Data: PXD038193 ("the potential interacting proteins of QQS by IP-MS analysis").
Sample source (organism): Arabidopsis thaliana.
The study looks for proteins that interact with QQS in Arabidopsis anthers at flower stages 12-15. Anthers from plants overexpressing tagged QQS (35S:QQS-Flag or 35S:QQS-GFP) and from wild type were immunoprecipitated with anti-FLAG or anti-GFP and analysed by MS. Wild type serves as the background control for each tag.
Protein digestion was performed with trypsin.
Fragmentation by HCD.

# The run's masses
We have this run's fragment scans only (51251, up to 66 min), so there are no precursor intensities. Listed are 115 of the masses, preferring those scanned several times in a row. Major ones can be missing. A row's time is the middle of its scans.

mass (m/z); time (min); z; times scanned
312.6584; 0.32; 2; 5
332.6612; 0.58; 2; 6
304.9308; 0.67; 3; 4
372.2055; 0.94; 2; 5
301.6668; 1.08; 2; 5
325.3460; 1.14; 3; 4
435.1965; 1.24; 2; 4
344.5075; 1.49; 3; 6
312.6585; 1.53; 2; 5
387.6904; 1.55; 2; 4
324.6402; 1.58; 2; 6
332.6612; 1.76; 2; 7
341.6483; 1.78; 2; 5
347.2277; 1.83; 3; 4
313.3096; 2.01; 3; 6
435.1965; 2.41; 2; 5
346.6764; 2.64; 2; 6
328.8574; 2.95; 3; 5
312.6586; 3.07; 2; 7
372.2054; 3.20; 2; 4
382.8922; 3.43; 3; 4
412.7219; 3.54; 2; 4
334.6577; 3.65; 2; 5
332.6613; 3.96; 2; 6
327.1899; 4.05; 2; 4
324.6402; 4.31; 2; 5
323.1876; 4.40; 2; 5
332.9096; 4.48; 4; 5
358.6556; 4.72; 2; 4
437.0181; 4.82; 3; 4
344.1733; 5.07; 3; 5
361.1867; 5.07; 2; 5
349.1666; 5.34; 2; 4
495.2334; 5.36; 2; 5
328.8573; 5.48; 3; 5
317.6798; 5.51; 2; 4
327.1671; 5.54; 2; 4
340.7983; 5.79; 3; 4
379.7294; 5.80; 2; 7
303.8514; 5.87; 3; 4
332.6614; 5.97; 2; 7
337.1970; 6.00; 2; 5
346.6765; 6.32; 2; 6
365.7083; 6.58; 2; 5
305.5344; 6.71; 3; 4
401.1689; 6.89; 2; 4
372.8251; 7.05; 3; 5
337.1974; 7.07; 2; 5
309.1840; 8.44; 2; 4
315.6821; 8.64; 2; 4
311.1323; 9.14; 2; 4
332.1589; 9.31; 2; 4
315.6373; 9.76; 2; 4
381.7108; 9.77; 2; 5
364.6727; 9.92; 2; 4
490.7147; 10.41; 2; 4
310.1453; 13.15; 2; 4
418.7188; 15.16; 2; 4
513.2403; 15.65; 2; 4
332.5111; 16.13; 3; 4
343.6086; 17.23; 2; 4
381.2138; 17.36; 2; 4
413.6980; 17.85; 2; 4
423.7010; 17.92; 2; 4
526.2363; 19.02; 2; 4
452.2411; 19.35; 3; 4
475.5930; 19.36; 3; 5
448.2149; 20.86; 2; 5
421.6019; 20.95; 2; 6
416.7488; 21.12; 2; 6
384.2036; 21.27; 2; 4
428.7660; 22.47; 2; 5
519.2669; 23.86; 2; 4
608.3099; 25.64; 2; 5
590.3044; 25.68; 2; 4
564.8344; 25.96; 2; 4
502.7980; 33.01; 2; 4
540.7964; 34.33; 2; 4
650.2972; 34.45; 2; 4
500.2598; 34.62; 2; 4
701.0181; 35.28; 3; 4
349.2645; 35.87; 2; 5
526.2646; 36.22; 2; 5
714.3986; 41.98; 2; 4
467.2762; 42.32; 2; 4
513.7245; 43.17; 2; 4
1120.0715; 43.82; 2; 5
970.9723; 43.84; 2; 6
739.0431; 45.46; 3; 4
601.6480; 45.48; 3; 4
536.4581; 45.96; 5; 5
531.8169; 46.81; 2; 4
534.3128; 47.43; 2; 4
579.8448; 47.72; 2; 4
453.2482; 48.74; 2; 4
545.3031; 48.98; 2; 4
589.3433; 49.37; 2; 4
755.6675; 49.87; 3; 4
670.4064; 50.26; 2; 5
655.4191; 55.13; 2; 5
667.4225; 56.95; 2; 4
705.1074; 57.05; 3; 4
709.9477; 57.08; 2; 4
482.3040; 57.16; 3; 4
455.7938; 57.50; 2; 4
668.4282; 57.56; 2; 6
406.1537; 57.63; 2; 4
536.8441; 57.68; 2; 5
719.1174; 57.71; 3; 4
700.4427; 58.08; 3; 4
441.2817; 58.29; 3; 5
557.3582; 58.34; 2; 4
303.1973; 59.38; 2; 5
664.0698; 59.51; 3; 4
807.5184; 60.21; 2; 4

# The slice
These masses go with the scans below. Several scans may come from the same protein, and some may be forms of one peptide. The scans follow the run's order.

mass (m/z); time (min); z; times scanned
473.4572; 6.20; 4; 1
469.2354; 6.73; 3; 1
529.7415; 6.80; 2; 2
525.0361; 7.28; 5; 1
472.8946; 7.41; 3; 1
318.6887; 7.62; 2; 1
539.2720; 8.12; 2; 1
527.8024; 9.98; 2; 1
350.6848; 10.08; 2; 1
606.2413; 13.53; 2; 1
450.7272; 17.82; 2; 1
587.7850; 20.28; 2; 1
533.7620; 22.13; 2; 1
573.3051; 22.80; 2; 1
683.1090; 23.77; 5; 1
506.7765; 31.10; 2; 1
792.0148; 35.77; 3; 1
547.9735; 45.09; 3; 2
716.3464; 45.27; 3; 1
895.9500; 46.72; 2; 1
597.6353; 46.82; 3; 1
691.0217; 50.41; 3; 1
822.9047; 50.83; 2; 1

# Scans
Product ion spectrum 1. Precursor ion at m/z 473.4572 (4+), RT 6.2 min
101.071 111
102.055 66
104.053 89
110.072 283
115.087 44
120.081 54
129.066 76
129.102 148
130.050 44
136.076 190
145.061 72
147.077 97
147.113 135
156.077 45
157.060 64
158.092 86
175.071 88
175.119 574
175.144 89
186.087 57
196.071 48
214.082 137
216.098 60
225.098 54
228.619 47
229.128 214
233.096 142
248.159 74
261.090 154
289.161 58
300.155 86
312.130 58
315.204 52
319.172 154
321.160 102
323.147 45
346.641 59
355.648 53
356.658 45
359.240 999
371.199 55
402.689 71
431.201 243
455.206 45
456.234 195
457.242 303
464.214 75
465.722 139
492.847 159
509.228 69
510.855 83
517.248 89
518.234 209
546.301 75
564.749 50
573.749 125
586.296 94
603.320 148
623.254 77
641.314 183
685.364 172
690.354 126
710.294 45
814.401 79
Interpreted peaks: 175.119 = y1, 319.172 = y3, 456.234 = y4, 228.619 = y4^2+, 641.314 = y6, 321.160 = y6^2+, 402.689 = y7^2+, 431.201 = y8^2+, 518.234 = y10^2+, 186.087 = b2, 323.147 = b3, 509.228 = y10-H2O^2+, 573.749 = y11-NH3^2+, 623.254 = b7-H2O, 312.130 = b7-H2O^2+, 710.294 = b8-H2O, 355.648 = b8-H2O^2+, 158.092 = a2, 101.071 = immonium Q, 110.072 = immonium H, 136.076 = immonium Y
Possible sequences:
* GQHSSGSSQSSGYGQHGSR, 0.99
From: Filaggrin-2 (FLG2, Q5D862, Homo sapiens), a common contaminant

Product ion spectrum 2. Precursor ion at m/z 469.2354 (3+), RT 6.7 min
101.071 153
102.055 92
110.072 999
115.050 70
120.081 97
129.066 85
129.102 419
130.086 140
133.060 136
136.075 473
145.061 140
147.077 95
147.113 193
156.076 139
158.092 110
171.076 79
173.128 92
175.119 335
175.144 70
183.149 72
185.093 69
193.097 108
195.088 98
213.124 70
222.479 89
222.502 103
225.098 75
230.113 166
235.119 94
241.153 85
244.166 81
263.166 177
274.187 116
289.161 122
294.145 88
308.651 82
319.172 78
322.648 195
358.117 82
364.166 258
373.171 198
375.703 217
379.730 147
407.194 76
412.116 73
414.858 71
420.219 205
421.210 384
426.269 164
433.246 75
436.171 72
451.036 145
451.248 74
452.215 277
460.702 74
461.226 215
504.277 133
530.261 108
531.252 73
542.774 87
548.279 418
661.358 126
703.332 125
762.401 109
Interpreted peaks: 175.119 = y1, 319.172 = y3, 420.219 = y4, 548.279 = y5, 661.358 = y6, 762.401 = y7, 542.774 = y10^2+, 235.119 = b2, 322.648 = b6^2+, 373.171 = b7^2+, 158.092 = y1-NH3, 530.261 = y5-H2O, 531.252 = y5-NH3, 364.166 = b7-H2O^2+, 101.071 = immonium Q, 110.072 = immonium H
Possible sequences:
* HPSHGQTIQTGSR, 0.99
From: Filaggrin-2 (FLG2, Q5D862, Homo sapiens), a common contaminant

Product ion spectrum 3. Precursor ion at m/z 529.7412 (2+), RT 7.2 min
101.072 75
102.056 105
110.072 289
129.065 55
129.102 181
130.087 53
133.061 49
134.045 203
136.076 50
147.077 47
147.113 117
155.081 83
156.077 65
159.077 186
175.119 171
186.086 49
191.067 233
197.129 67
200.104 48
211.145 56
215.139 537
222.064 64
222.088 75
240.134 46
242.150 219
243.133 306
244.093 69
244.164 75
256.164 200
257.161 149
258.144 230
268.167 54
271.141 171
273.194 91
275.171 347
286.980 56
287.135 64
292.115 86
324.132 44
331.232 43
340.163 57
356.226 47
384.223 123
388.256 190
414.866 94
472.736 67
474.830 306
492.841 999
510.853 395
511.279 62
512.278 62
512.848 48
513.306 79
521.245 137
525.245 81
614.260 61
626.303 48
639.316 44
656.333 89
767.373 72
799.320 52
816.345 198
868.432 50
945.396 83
Interpreted peaks: 134.045 = y1, 191.067 = y2, 292.115 = y3, 614.260 = y6, 816.345 = y8, 945.396 = y9, 243.133 = b2, 639.316 = b6, 767.373 = b7, 868.432 = b8, 799.320 = y8-NH3, 215.139 = a2, 287.135 = int GQT, 340.163 = int TTH, 101.072 = immonium Q, 102.056 = immonium E, 110.072 = immonium H
Possible sequences:
* LETTHGQTGD, 0.99
From: Filaggrin-2 (FLG2, Q5D862, Homo sapiens), a common contaminant

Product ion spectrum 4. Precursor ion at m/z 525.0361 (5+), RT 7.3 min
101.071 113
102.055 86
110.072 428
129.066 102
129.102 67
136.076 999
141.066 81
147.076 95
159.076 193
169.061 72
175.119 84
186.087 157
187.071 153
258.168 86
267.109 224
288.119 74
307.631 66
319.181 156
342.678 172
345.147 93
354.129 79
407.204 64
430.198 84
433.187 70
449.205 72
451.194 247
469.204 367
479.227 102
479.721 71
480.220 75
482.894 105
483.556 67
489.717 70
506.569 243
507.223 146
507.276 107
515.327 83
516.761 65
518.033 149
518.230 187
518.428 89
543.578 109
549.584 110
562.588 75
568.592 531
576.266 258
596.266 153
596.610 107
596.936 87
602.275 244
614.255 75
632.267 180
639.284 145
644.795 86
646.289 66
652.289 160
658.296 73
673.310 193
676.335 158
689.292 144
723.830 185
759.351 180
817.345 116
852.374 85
Interpreted peaks: 175.119 = y1, 676.335 = y6, 407.204 = y7^2+, 479.227 = y9^2+, 576.266 = y11^2+, 644.795 = y12^2+, 430.198 = y12^3+, 673.310 = y13^2+, 449.205 = y13^3+, 723.830 = y14^2+, 482.894 = y14^3+, 759.351 = y15^2+, 506.569 = y15^3+, 549.584 = y16^3+, 852.374 = y17^2+, 568.592 = y17^3+, 602.275 = y18^3+, 267.109 = b2, 469.204 = b4, 632.267 = b5, 689.292 = b6, 345.147 = b6^2+, 817.345 = b7, 451.194 = b4-H2O, 614.255 = b5-H2O, 307.631 = b5-H2O^2+, 141.066 = int TG-H2O, 159.076 = int TG, 169.061 = int GE-H2O, 186.087 = int GQ, 187.071 = int GE, 288.119 = int TGE, 101.071 = immonium Q, 102.055 = immonium E, 110.072 = immonium H, 136.076 = immonium Y
Possible sequences:
* HETTYGQTGEATGHGHSGHGQSTQR, 0.99
From: Filaggrin-2 (FLG2, Q5D862, Homo sapiens), a common contaminant

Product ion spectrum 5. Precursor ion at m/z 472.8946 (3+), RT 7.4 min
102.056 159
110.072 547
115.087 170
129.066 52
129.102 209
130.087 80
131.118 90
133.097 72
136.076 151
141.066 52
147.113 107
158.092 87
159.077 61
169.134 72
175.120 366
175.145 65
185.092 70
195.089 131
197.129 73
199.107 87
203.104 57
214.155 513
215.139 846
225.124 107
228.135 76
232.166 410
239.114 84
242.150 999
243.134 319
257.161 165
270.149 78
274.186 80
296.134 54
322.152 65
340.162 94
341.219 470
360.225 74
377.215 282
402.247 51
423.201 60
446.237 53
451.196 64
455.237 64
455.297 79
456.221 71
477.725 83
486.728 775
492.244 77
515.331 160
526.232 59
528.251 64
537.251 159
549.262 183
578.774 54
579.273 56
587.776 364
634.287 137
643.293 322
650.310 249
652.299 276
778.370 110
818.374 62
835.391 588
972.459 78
Relative to scan 3, the neutral mass is about 358.19 Da heavier. The peaks in common include scan 3's b2. Shifted by that mass: scan 3's y1 to 492.244 (y4 here), y2 to 549.262 (y5 here), y3 to 650.310 (y6 here), y6 to 972.459 (y9 here).
Interpreted peaks: 175.120 = y1, 377.215 = y3, 492.244 = y4, 549.262 = y5, 650.310 = y6, 778.370 = y7, 835.391 = y8, 972.459 = y9, 486.728 = y9^2+, 537.251 = y10^2+, 587.776 = y11^2+, 652.299 = y12^2+, 243.134 = b2, 158.092 = y1-NH3, 477.725 = y9-H2O^2+, 528.251 = y10-H2O^2+, 578.774 = y11-H2O^2+, 643.293 = y12-H2O^2+, 225.124 = b2-H2O, 215.139 = a2, 141.066 = int TG-H2O, 159.077 = int TG, 185.092 = int TT-H2O, 195.089 = int HG, 203.104 = int TT, 239.114 = int TH, 296.134 = int THG, 322.152 = int TTH-H2O, 340.162 = int TTH, 102.056 = immonium E, 110.072 = immonium H, 579.273 = y11-H2O^2+ iso1
Possible sequences:
* LETTHGQTGDTTR, 0.99
From: Filaggrin-2 (FLG2, Q5D862, Homo sapiens), a common contaminant

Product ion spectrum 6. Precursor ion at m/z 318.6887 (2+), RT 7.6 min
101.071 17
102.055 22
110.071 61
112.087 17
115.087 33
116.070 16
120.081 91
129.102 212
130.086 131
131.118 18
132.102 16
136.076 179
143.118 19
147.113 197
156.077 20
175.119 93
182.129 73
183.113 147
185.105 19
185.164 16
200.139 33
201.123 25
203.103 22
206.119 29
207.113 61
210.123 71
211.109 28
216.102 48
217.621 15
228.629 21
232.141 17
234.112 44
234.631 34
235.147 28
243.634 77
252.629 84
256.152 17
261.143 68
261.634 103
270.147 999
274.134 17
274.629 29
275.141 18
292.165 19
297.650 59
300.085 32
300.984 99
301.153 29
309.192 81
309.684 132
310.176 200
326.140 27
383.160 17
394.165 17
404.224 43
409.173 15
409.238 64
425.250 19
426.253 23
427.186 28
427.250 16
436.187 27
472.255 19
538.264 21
Interpreted peaks: none made
Possible sequences: no peptide assigned

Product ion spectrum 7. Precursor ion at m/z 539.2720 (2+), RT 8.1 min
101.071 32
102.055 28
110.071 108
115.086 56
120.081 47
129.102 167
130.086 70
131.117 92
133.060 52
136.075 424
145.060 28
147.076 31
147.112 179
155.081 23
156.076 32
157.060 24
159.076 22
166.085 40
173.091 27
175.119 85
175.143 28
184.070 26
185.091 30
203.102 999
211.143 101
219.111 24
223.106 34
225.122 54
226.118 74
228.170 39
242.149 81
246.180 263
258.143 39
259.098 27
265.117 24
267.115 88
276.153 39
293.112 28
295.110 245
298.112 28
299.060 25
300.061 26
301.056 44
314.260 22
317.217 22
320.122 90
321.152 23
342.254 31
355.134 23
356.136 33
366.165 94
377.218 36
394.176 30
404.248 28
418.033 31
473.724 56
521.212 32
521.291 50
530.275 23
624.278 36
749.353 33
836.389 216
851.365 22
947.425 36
Interpreted peaks: 147.112 = y1, 317.217 = y3, 404.248 = y4, 749.353 = y7, 836.389 = y8, 242.149 = b2, 129.102 = y1-H2O, 130.086 = y1-NH3, 258.143 = y5-NH3^2+, 947.425 = y9-NH3, 473.724 = y9-H2O^2+, 225.122 = b2-NH3, 101.071 = immonium Q
Possible sequences:
* IQSGC(cam)QSGIK, 0.99
From: Filaggrin-2 (FLG2, Q5D862, Homo sapiens), a common contaminant

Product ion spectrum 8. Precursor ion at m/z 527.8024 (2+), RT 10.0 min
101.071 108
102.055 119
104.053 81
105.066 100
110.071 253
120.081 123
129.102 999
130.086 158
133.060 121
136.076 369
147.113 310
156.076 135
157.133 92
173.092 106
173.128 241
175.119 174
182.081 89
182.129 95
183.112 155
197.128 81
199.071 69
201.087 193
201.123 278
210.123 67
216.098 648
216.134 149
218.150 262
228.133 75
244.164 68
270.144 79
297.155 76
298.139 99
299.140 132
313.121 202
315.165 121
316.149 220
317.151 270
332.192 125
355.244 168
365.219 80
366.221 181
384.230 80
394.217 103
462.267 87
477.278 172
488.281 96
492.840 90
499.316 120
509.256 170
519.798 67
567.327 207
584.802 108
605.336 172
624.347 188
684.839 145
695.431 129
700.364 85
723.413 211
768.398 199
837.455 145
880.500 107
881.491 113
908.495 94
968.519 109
Interpreted peaks: 147.113 = y1, 218.150 = y2, 332.192 = y3, 488.281 = y5, 700.364 = y7, 355.244 = b3, 567.327 = b5, 624.347 = b6, 723.413 = b7, 837.455 = b8, 908.495 = b9, 129.102 = y1-H2O, 130.086 = y1-NH3, 201.123 = y2-NH3, 315.165 = y3-NH3, 880.500 = a9
Possible sequences:
* RVVPDGVNAK, 0.99
From: Large ribosomal subunit protein uL16z (RPL10A, Q93VT9)

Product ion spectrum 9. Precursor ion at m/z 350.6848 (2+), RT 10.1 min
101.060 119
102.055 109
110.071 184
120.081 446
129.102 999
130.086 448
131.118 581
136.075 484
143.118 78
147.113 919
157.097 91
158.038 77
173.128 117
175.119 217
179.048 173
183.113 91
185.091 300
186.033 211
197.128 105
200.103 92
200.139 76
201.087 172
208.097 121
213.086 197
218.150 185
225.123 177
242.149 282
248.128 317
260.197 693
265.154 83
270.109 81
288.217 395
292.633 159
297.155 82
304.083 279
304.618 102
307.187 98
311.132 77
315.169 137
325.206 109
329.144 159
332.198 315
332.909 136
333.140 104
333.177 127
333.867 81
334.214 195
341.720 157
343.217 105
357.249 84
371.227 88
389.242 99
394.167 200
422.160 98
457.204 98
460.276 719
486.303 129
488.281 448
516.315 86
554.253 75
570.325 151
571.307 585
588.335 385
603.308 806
Relative to scan 8, the neutral mass is about 354.24 Da lighter. Shared peaks include that scan's y1, y2 and y5. Shifted by that mass: scan 8's b5 to 213.086 (b2 here), b6 to 270.109 (b3 here), b9 to 554.253 (b6 here).
Interpreted peaks: 147.113 = y1, 218.150 = y2, 488.281 = y5, 603.308 = y6, 213.086 = b2, 270.109 = b3, 554.253 = b6, 129.102 = y1-H2O, 130.086 = y1-NH3, 200.139 = y2-H2O, 315.169 = y3-NH3, 185.091 = a2
Possible sequences:
* PDGVNAK, 0.99
From: Large ribosomal subunit protein uL16z (RPL10A, Q93VT9) (or a close relative)

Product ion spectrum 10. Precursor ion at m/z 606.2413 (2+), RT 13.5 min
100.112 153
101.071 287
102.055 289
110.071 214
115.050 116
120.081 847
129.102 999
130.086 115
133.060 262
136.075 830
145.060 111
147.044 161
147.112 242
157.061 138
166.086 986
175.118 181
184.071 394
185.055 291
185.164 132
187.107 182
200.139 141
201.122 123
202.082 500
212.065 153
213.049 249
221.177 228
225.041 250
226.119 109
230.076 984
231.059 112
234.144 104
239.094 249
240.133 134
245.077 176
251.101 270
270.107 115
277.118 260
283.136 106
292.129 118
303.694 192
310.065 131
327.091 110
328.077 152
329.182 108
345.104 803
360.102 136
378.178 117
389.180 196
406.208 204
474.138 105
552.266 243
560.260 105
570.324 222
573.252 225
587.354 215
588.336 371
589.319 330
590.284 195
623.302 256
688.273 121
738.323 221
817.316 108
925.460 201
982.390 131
Interpreted peaks: 166.086 = y1, 552.266 = y4, 623.302 = y5, 738.323 = y6, 982.390 = y8, 230.076 = b2, 345.104 = b3, 474.138 = b4, 277.118 = y2-H2O, 212.065 = b2-H2O, 213.049 = b2-NH3, 327.091 = b3-H2O, 328.077 = b3-NH3, 202.082 = a2, 329.182 = int AKE, 360.102 = int DDE, 102.055 = immonium E, 120.081 = immonium F
Possible sequences:
* NDDEDAKEEF, 0.99
From: Large ribosomal subunit protein eL31z (RPL31A, Q9SLL7) (or a close relative)

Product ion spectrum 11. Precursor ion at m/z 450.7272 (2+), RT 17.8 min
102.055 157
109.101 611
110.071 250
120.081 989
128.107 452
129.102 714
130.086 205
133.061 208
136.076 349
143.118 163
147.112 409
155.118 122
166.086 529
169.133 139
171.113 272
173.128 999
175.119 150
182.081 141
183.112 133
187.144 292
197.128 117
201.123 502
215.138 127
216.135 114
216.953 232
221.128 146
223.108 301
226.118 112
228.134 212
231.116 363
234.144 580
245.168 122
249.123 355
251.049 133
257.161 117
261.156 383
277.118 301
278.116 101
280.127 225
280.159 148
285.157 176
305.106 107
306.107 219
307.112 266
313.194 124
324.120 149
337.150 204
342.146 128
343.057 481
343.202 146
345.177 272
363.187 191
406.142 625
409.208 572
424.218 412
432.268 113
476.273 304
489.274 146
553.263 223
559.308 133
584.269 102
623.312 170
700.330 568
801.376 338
Interpreted peaks: 147.112 = y1, 261.156 = y2, 424.218 = y3, 553.263 = y4, 700.330 = y5, 801.376 = y6, 201.123 = b2, 129.102 = y1-H2O, 130.086 = y1-NH3, 183.112 = b2-H2O, 173.128 = a2, 102.055 = immonium E, 120.081 = immonium F, 136.076 = immonium Y
Possible sequences:
* VTFEYNK, 0.99
From: Myrosinase-binding protein 2 (F-ATMBP, Q9SAV1) (or a close relative)

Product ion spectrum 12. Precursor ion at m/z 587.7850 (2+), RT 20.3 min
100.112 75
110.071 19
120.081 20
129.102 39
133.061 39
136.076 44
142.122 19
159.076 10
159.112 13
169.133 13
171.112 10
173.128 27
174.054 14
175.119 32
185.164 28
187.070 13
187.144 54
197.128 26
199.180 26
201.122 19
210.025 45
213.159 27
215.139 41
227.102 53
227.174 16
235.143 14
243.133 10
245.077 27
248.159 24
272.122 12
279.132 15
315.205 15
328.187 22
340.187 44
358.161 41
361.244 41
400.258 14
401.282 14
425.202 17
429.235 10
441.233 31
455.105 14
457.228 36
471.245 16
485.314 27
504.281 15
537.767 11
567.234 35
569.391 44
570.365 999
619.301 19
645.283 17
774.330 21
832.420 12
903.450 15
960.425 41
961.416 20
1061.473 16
Interpreted peaks: 425.202 = y3, 645.283 = y5, 774.330 = y6, 960.425 = y8, 1061.473 = y9, 215.139 = b2, 129.102 = y1-H2O, 197.128 = b2-H2O, 187.144 = a2, 136.076 = immonium Y
Possible sequences:
* ITSVEGYYDK, 0.80
From: Myrosinase-binding protein 2 (F-ATMBP, Q9SAV1) (or a close relative), if the peptide is right

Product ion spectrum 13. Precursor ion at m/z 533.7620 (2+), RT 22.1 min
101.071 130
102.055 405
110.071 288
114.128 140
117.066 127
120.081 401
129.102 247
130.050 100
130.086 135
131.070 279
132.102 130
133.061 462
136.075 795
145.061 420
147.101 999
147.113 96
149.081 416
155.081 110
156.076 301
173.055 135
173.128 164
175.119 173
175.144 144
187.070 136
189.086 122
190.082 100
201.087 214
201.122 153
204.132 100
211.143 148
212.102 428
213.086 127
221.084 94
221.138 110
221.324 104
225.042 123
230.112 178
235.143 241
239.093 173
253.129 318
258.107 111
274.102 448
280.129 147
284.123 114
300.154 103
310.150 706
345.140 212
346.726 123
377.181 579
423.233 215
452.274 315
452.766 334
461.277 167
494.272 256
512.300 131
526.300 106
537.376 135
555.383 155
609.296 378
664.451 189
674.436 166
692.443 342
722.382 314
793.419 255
Interpreted peaks: 156.076 = y1, 253.129 = y2, 310.150 = y3, 423.233 = y4, 494.272 = y5, 609.296 = y6, 722.382 = y7, 793.419 = y8, 145.061 = b2, 274.102 = b3, 345.140 = b4, 117.066 = a2, 258.107 = int GEA, 300.154 = int ALD, 102.055 = immonium E, 110.071 = immonium H
Possible sequences:
* SGEALDAIGPH, 0.99
From: Myrosinase-binding protein 2 (F-ATMBP, Q9SAV1) (or a close relative)

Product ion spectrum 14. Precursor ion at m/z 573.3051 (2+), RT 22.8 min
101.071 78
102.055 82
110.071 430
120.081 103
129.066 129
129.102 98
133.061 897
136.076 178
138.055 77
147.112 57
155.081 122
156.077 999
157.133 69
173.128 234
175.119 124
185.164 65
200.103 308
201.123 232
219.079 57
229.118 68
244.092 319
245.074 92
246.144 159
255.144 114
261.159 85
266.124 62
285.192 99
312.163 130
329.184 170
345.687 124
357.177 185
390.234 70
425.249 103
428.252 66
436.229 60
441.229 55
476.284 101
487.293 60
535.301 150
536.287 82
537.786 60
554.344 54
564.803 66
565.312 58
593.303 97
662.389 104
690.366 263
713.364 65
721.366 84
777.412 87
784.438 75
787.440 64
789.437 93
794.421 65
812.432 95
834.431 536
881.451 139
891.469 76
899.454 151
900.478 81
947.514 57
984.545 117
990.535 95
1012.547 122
Interpreted peaks: 156.077 = y1, 255.144 = y2, 312.163 = y3, 425.249 = y4, 690.366 = y6, 345.687 = y6^2+, 789.437 = y7, 537.786 = y10^2+, 129.066 = b2, 244.092 = b3, 357.177 = b4, 593.303 = b6, 721.366 = b7, 891.469 = b9, 990.535 = b10, 536.287 = y5-NH3, 101.071 = a2, 329.184 = a4, 565.312 = a6, 201.123 = int DL-CO, 229.118 = int DL, 266.124 = int HQ, 436.229 = int HQIG, 110.071 = immonium H
Possible sequences:
* AGDLVHQIGVH, 0.99
From: Myrosinase-binding protein 2 (F-ATMBP, Q9SAV1) (or a close relative)

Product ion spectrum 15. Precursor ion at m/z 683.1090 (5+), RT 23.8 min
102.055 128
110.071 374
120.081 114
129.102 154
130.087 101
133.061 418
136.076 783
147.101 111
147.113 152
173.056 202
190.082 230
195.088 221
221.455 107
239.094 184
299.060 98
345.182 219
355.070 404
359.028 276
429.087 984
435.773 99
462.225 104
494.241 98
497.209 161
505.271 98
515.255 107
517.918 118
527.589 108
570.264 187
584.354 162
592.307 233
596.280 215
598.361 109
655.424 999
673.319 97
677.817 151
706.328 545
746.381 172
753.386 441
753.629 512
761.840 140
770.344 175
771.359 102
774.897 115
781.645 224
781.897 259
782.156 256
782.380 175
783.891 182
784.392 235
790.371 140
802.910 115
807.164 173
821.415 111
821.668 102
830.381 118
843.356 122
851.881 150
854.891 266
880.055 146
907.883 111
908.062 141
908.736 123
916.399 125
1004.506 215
Interpreted peaks: 147.113 = y1, 195.088 = b2, 497.209 = b5, 596.280 = b6, 677.817 = b12^2+, 706.328 = b13^2+, 790.371 = b15^2+, 854.891 = b16^2+, 570.264 = b16^3+, 908.062 = b25^3+, 129.102 = y1-H2O, 130.087 = y1-NH3, 515.255 = b9-H2O^2+, 102.055 = immonium E, 110.071 = immonium H, 136.076 = immonium Y
Possible sequences:
* HGSSQVWKHGSYGPAEYDYGHTGYGPSGGSRK with an M+2 precursor, 0.80
From: Filaggrin-2 (FLG2, Q5D862, Homo sapiens), a common contaminant, if the peptide is right

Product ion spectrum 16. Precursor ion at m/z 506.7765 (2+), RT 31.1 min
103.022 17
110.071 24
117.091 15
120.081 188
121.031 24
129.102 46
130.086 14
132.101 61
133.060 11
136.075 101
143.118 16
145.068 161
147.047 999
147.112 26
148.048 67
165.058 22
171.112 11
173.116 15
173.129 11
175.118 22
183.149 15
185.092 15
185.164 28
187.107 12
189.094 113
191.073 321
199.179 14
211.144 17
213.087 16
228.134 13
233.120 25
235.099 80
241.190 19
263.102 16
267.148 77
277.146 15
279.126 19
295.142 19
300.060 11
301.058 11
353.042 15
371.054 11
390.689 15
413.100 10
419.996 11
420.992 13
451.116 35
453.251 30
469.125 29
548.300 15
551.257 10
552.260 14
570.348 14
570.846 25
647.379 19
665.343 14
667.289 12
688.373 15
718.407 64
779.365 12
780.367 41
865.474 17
Interpreted peaks: 147.112 = y1, 548.300 = y5, 647.379 = y6, 718.407 = y7, 865.474 = y8, 295.142 = b2, 129.102 = y1-H2O, 130.086 = y1-NH3, 267.148 = a2, 120.081 = immonium F
Possible sequences:
* FFAVNSSLK, 0.85
From: Myrosinase-binding protein 2 (F-ATMBP, Q9SAV1) (or a close relative)

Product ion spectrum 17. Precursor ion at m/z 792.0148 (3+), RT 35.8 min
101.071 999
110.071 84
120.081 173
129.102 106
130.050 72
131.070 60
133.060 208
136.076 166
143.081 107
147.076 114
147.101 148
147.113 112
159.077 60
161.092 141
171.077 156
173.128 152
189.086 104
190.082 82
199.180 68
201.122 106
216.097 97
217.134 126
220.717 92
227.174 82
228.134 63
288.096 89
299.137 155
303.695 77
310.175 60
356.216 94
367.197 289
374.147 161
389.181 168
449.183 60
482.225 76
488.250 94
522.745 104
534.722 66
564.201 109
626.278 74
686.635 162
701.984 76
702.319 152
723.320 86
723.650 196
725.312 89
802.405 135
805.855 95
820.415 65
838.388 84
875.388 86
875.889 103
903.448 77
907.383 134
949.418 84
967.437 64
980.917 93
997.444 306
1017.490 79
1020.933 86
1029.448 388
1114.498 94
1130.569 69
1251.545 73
Interpreted peaks: 147.113 = y1, 310.175 = y2, 367.197 = y3, 482.225 = y4, 725.312 = y6, 838.388 = y7, 967.437 = y8, 1114.498 = y9, 1251.545 = y10, 626.278 = y10^2+, 907.383 = y16^2+, 980.917 = y17^2+, 1029.448 = y18^2+, 686.635 = y18^3+, 189.086 = b2, 129.102 = y1-H2O, 147.076 = y2-NH3^2+, 949.418 = y8-H2O, 875.388 = y16-CH4SO^2+, 997.444 = y18-CH4SO^2+, 1020.933 = y18-NH3^2+, 171.077 = b2-H2O, 299.137 = b3-H2O, 161.092 = a2, 449.183 = int PFGM(ox), 101.071 = immonium Q, 110.071 = immonium H, 120.081 = immonium F, 136.076 = immonium Y, 875.889 = y16-CH4SO^2+ iso1
Possible sequences:
* TSQPFGM(ox)TAGEHFELNEDGYK, 0.99
From: Myrosinase-binding protein 2 (F-ATMBP, Q9SAV1)

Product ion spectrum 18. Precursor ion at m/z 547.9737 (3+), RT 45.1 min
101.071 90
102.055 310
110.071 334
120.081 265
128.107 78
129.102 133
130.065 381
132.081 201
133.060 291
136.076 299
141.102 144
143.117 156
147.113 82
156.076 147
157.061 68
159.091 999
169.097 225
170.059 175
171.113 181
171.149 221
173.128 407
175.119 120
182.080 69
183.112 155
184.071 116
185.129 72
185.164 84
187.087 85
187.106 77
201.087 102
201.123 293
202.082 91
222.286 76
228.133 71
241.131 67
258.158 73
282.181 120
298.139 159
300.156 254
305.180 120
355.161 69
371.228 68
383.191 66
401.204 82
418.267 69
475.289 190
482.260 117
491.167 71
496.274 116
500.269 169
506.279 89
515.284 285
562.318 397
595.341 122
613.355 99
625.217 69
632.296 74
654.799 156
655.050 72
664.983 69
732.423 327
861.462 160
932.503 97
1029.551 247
Interpreted peaks: 147.113 = y1, 305.180 = y3, 418.267 = y4, 475.289 = y5, 562.318 = y6, 732.423 = y8, 861.462 = y9, 932.503 = y10, 1029.551 = y11, 515.284 = y11^2+, 201.123 = b2, 371.228 = b4, 500.269 = b5, 613.355 = b6, 129.102 = y1-H2O, 506.279 = y11-H2O^2+, 183.112 = b2-H2O, 282.181 = b3-H2O, 482.260 = b5-H2O, 595.341 = b6-H2O, 173.128 = a2, 228.133 = int GLG, 298.139 = int PAE, 300.156 = int VAE, 355.161 = int PAEG, 401.204 = int TVAE, 102.055 = immonium E
Possible sequences:
* VTVAEIPAEGLSGLGTK, 0.99
From: Large ribosomal subunit protein eL31z (RPL31A, Q9SLL7) (or a close relative)

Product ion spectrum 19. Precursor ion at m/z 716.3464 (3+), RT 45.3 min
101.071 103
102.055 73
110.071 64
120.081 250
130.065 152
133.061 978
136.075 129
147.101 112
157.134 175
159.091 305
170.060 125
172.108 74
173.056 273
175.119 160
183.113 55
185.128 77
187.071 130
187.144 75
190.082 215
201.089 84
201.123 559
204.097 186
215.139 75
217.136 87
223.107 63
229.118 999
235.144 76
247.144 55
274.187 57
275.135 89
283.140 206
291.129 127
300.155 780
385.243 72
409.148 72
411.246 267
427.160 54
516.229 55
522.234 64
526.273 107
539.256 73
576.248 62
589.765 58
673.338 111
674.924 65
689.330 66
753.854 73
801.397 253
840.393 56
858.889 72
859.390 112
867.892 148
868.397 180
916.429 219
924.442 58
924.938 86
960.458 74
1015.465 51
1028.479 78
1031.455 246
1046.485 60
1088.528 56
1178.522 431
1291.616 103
Interpreted peaks: 175.119 = y1, 274.187 = y2, 411.246 = y3, 526.273 = y4, 673.338 = y5, 801.397 = y7, 916.429 = y8, 1031.455 = y9, 516.229 = y9^2+, 1178.522 = y10, 589.765 = y10^2+, 1291.616 = y11, 753.854 = y14^2+, 867.892 = y17^2+, 924.442 = y18^2+, 229.118 = b2, 300.155 = b3, 858.889 = y17-H2O^2+, 859.390 = y17-NH3^2+, 1015.465 = y20-H2O^2+, 201.123 = a2, 157.134 = int AL-CO, 173.056 = int DG, 185.128 = int AL, 187.144 = int TI-CO, 201.089 = int EA, 215.139 = int TI, 102.055 = immonium E, 110.071 = immonium H, 120.081 = immonium F, 868.397 = y17^2+ iso1, 924.938 = y18^2+ iso1
Possible sequences:
* VEALGGNGGTIFDDGAFDHVR, 0.99
From: Myrosinase-binding protein 2 (F-ATMBP, Q9SAV1) (or a close relative)

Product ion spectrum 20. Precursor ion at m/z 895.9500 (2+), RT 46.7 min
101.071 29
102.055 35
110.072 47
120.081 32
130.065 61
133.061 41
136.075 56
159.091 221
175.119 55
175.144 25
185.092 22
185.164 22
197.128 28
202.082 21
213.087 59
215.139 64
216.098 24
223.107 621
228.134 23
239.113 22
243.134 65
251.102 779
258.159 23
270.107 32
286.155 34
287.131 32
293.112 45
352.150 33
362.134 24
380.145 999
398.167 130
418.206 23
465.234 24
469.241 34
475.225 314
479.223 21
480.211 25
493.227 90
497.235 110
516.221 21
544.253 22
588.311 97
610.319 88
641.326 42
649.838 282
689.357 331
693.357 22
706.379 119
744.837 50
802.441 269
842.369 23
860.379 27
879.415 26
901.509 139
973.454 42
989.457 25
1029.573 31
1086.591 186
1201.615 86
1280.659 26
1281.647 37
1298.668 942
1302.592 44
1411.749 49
Interpreted peaks: 175.119 = y1, 418.206 = y3, 475.225 = y4, 588.311 = y5, 689.357 = y6, 802.441 = y7, 901.509 = y8, 1029.573 = y9, 1086.591 = y10, 1201.615 = y11, 1298.668 = y12, 649.838 = y12^2+, 1411.749 = y13, 706.379 = y13^2+, 251.102 = b2, 380.145 = b3, 493.227 = b4, 989.457 = b9, 1280.659 = y12-H2O, 1281.647 = y12-NH3, 641.326 = y12-NH3^2+, 362.134 = b3-H2O, 223.107 = a2, 352.150 = a3, 465.234 = a4, 185.092 = int PD-CO, 197.128 = int IT-H2O, 213.087 = int PD, 215.139 = int IT, 228.134 = int QV, 243.134 = int EL, 270.107 = int PDG, 293.112 = int YE, 398.167 = int PDGQ, 497.235 = int PDGQV, 610.319 = int PDGQVI, 101.071 = immonium Q, 102.055 = immonium E, 136.075 = immonium Y
Possible sequences:
* SYELPDGQVITIGGE(cam)R, 0.70
From: Actin-11 (ACT11, P53496), if the peptide is right

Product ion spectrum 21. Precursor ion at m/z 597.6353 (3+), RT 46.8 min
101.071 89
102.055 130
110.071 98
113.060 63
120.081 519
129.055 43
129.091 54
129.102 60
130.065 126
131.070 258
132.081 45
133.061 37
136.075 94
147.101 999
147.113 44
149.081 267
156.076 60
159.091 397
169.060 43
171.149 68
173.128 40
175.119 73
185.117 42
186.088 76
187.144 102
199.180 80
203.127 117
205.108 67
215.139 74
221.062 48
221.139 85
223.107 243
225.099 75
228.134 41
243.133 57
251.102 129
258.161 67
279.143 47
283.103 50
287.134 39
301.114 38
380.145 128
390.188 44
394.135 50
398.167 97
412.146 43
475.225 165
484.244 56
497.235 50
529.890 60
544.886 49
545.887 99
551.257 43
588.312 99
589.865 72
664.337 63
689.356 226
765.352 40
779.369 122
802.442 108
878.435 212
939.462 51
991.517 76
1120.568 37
Interpreted peaks: 175.119 = y1, 475.225 = y4, 588.312 = y5, 689.356 = y6, 802.442 = y7, 251.102 = b2, 380.145 = b3, 223.107 = a2, 101.071 = immonium Q, 102.055 = immonium E, 136.075 = immonium Y
Possible sequences:
* SYELPDGQVITIGGE(cam)R, 0.40
From: Actin-11 (ACT11, P53496), if the peptide is right

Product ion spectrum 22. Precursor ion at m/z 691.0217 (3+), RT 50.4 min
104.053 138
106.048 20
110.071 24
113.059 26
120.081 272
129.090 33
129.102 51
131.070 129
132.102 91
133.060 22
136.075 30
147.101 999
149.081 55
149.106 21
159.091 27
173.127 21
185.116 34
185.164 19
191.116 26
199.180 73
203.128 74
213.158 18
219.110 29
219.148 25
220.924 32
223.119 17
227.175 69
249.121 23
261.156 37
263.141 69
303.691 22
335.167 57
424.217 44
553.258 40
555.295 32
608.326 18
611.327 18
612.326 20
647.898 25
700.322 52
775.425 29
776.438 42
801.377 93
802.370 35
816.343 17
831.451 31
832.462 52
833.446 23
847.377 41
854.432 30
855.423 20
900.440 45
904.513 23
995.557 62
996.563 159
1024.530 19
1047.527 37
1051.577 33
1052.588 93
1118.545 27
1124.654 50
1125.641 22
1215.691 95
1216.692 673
Against scan 11, this peptide measures about 1170.60 Da heavier. Shared peaks include scan 11's y2, y3, y4, y5 and y6.
Interpreted peaks: 261.156 = y2, 424.217 = y3, 553.258 = y4, 700.322 = y5, 801.377 = y6, 900.440 = y7, 1047.527 = y8, 1118.545 = y9, 227.175 = b2, 854.432 = b9, 1024.530 = b11, 129.102 = y1-H2O, 199.180 = a2, 120.081 = immonium F, 136.075 = immonium Y
Possible sequences:
* ILVGQGNDGVAFVTFEYNK, 0.99
From: Myrosinase-binding protein 2 (F-ATMBP, Q9SAV1) (or a close relative)

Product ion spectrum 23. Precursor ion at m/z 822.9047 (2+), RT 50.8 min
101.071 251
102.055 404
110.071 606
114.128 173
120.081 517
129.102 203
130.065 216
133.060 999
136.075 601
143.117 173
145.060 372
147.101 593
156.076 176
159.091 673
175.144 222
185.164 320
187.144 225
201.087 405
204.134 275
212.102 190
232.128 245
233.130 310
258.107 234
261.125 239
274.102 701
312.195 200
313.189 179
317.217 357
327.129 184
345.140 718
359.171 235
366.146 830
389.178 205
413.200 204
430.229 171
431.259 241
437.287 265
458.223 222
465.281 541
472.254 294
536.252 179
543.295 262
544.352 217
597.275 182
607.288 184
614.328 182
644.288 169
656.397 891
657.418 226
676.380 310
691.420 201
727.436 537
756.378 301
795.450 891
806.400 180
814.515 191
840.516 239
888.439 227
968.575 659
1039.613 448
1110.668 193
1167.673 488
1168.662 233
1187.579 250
Relative to scan 13, the neutral mass is about 578.29 Da heavier. Recurring here: scan 13's b2, b3 and b4. Shifted by that mass: that scan's y3 to 888.439 (y8 here), y6 to 1187.579 (y11 here).
Interpreted peaks: 133.060 = y1, 232.128 = y2, 888.439 = y8, 1187.579 = y11, 145.060 = b2, 274.102 = b3, 345.140 = b4, 458.223 = b5, 644.288 = b7, 327.129 = b4-H2O, 430.229 = a5, 258.107 = int GEA, 102.055 = immonium E, 110.071 = immonium H, 120.081 = immonium F
Possible sequences:
* SGEALDAIGPHFFAVN, 0.99
From: Myrosinase-binding protein 2 (F-ATMBP, Q9SAV1) (or a close relative)

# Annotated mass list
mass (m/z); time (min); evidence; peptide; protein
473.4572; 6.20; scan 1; GQHSSGSSQSSGYGQHGSR; FLG2 of Homo sapiens, a contaminant
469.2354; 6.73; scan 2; HPSHGQTIQTGSR; FLG2 of Homo sapiens, a contaminant
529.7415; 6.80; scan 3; LETTHGQTGD; FLG2 of Homo sapiens, a contaminant
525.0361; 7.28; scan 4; HETTYGQTGEATGHGHSGHGQSTQR; FLG2 of Homo sapiens, a contaminant
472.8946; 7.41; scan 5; LETTHGQTGDTTR; FLG2 of Homo sapiens, a contaminant
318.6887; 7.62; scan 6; unassigned; -
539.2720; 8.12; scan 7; IQSGC(cam)QSGIK; FLG2 of Homo sapiens, a contaminant
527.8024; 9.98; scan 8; RVVPDGVNAK; RPL10A
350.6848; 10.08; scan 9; PDGVNAK; RPL10A (or a close relative)
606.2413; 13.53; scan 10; NDDEDAKEEF; RPL31A (or a close relative)
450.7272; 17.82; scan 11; VTFEYNK; F-ATMBP (or a close relative)
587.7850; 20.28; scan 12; ITSVEGYYDK (uncertain); F-ATMBP (or a close relative), if the peptide is right
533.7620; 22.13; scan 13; SGEALDAIGPH; F-ATMBP (or a close relative)
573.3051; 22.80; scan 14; AGDLVHQIGVH; F-ATMBP (or a close relative)
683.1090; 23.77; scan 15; HGSSQVWKHGSYGPAEYDYGHTGYGPSGGSRK with an M+2 precursor (uncertain); FLG2 of Homo sapiens, a contaminant, if the peptide is right
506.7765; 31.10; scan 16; FFAVNSSLK; F-ATMBP (or a close relative)
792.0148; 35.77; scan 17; TSQPFGM(ox)TAGEHFELNEDGYK; F-ATMBP
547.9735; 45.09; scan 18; VTVAEIPAEGLSGLGTK; RPL31A (or a close relative)
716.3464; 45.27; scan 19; VEALGGNGGTIFDDGAFDHVR; F-ATMBP (or a close relative)
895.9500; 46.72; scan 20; SYELPDGQVITIGGE(cam)R (uncertain); ACT11, if the peptide is right
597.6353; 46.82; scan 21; SYELPDGQVITIGGE(cam)R (only a guess); ACT11, if the peptide is right
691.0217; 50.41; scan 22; ILVGQGNDGVAFVTFEYNK; F-ATMBP (or a close relative)
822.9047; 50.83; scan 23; SGEALDAIGPHFFAVN; F-ATMBP (or a close relative)

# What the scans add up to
- Scans 1, 2, 3, 4, 5 and 7: 6 peptides of Filaggrin-2 (FLG2, Q5D862, Homo sapiens), a common contaminant. These scans cover residues 313-322, 619-637, 1388-1412, 1934-1946 and 2294-2306 of its 2391 residues. Scan 15 may belong here too.
- Scans 8 and 9: 2 peptides of Large ribosomal subunit protein uL16z (RPL10A, Q93VT9). These scans cover residues 189-198 of its 220 residues. 1 of the peptides could also come from a close relative.
- Scans 10 and 18: 2 peptides of Large ribosomal subunit protein eL31z (RPL31A, Q9SLL7). These scans cover residues 84-93 and 97-113 of its 119 residues. Each could also come from a close relative.
- Scans 11, 13, 14, 16, 17, 19, 22 and 23: 8 peptides of Myrosinase-binding protein 2 (F-ATMBP, Q9SAV1). These scans cover residues 138-157, 337-357, 515-533, 592-612 and 620-630 of its 642 residues. 7 of the peptides could also come from a close relative. Scan 12 may belong here too.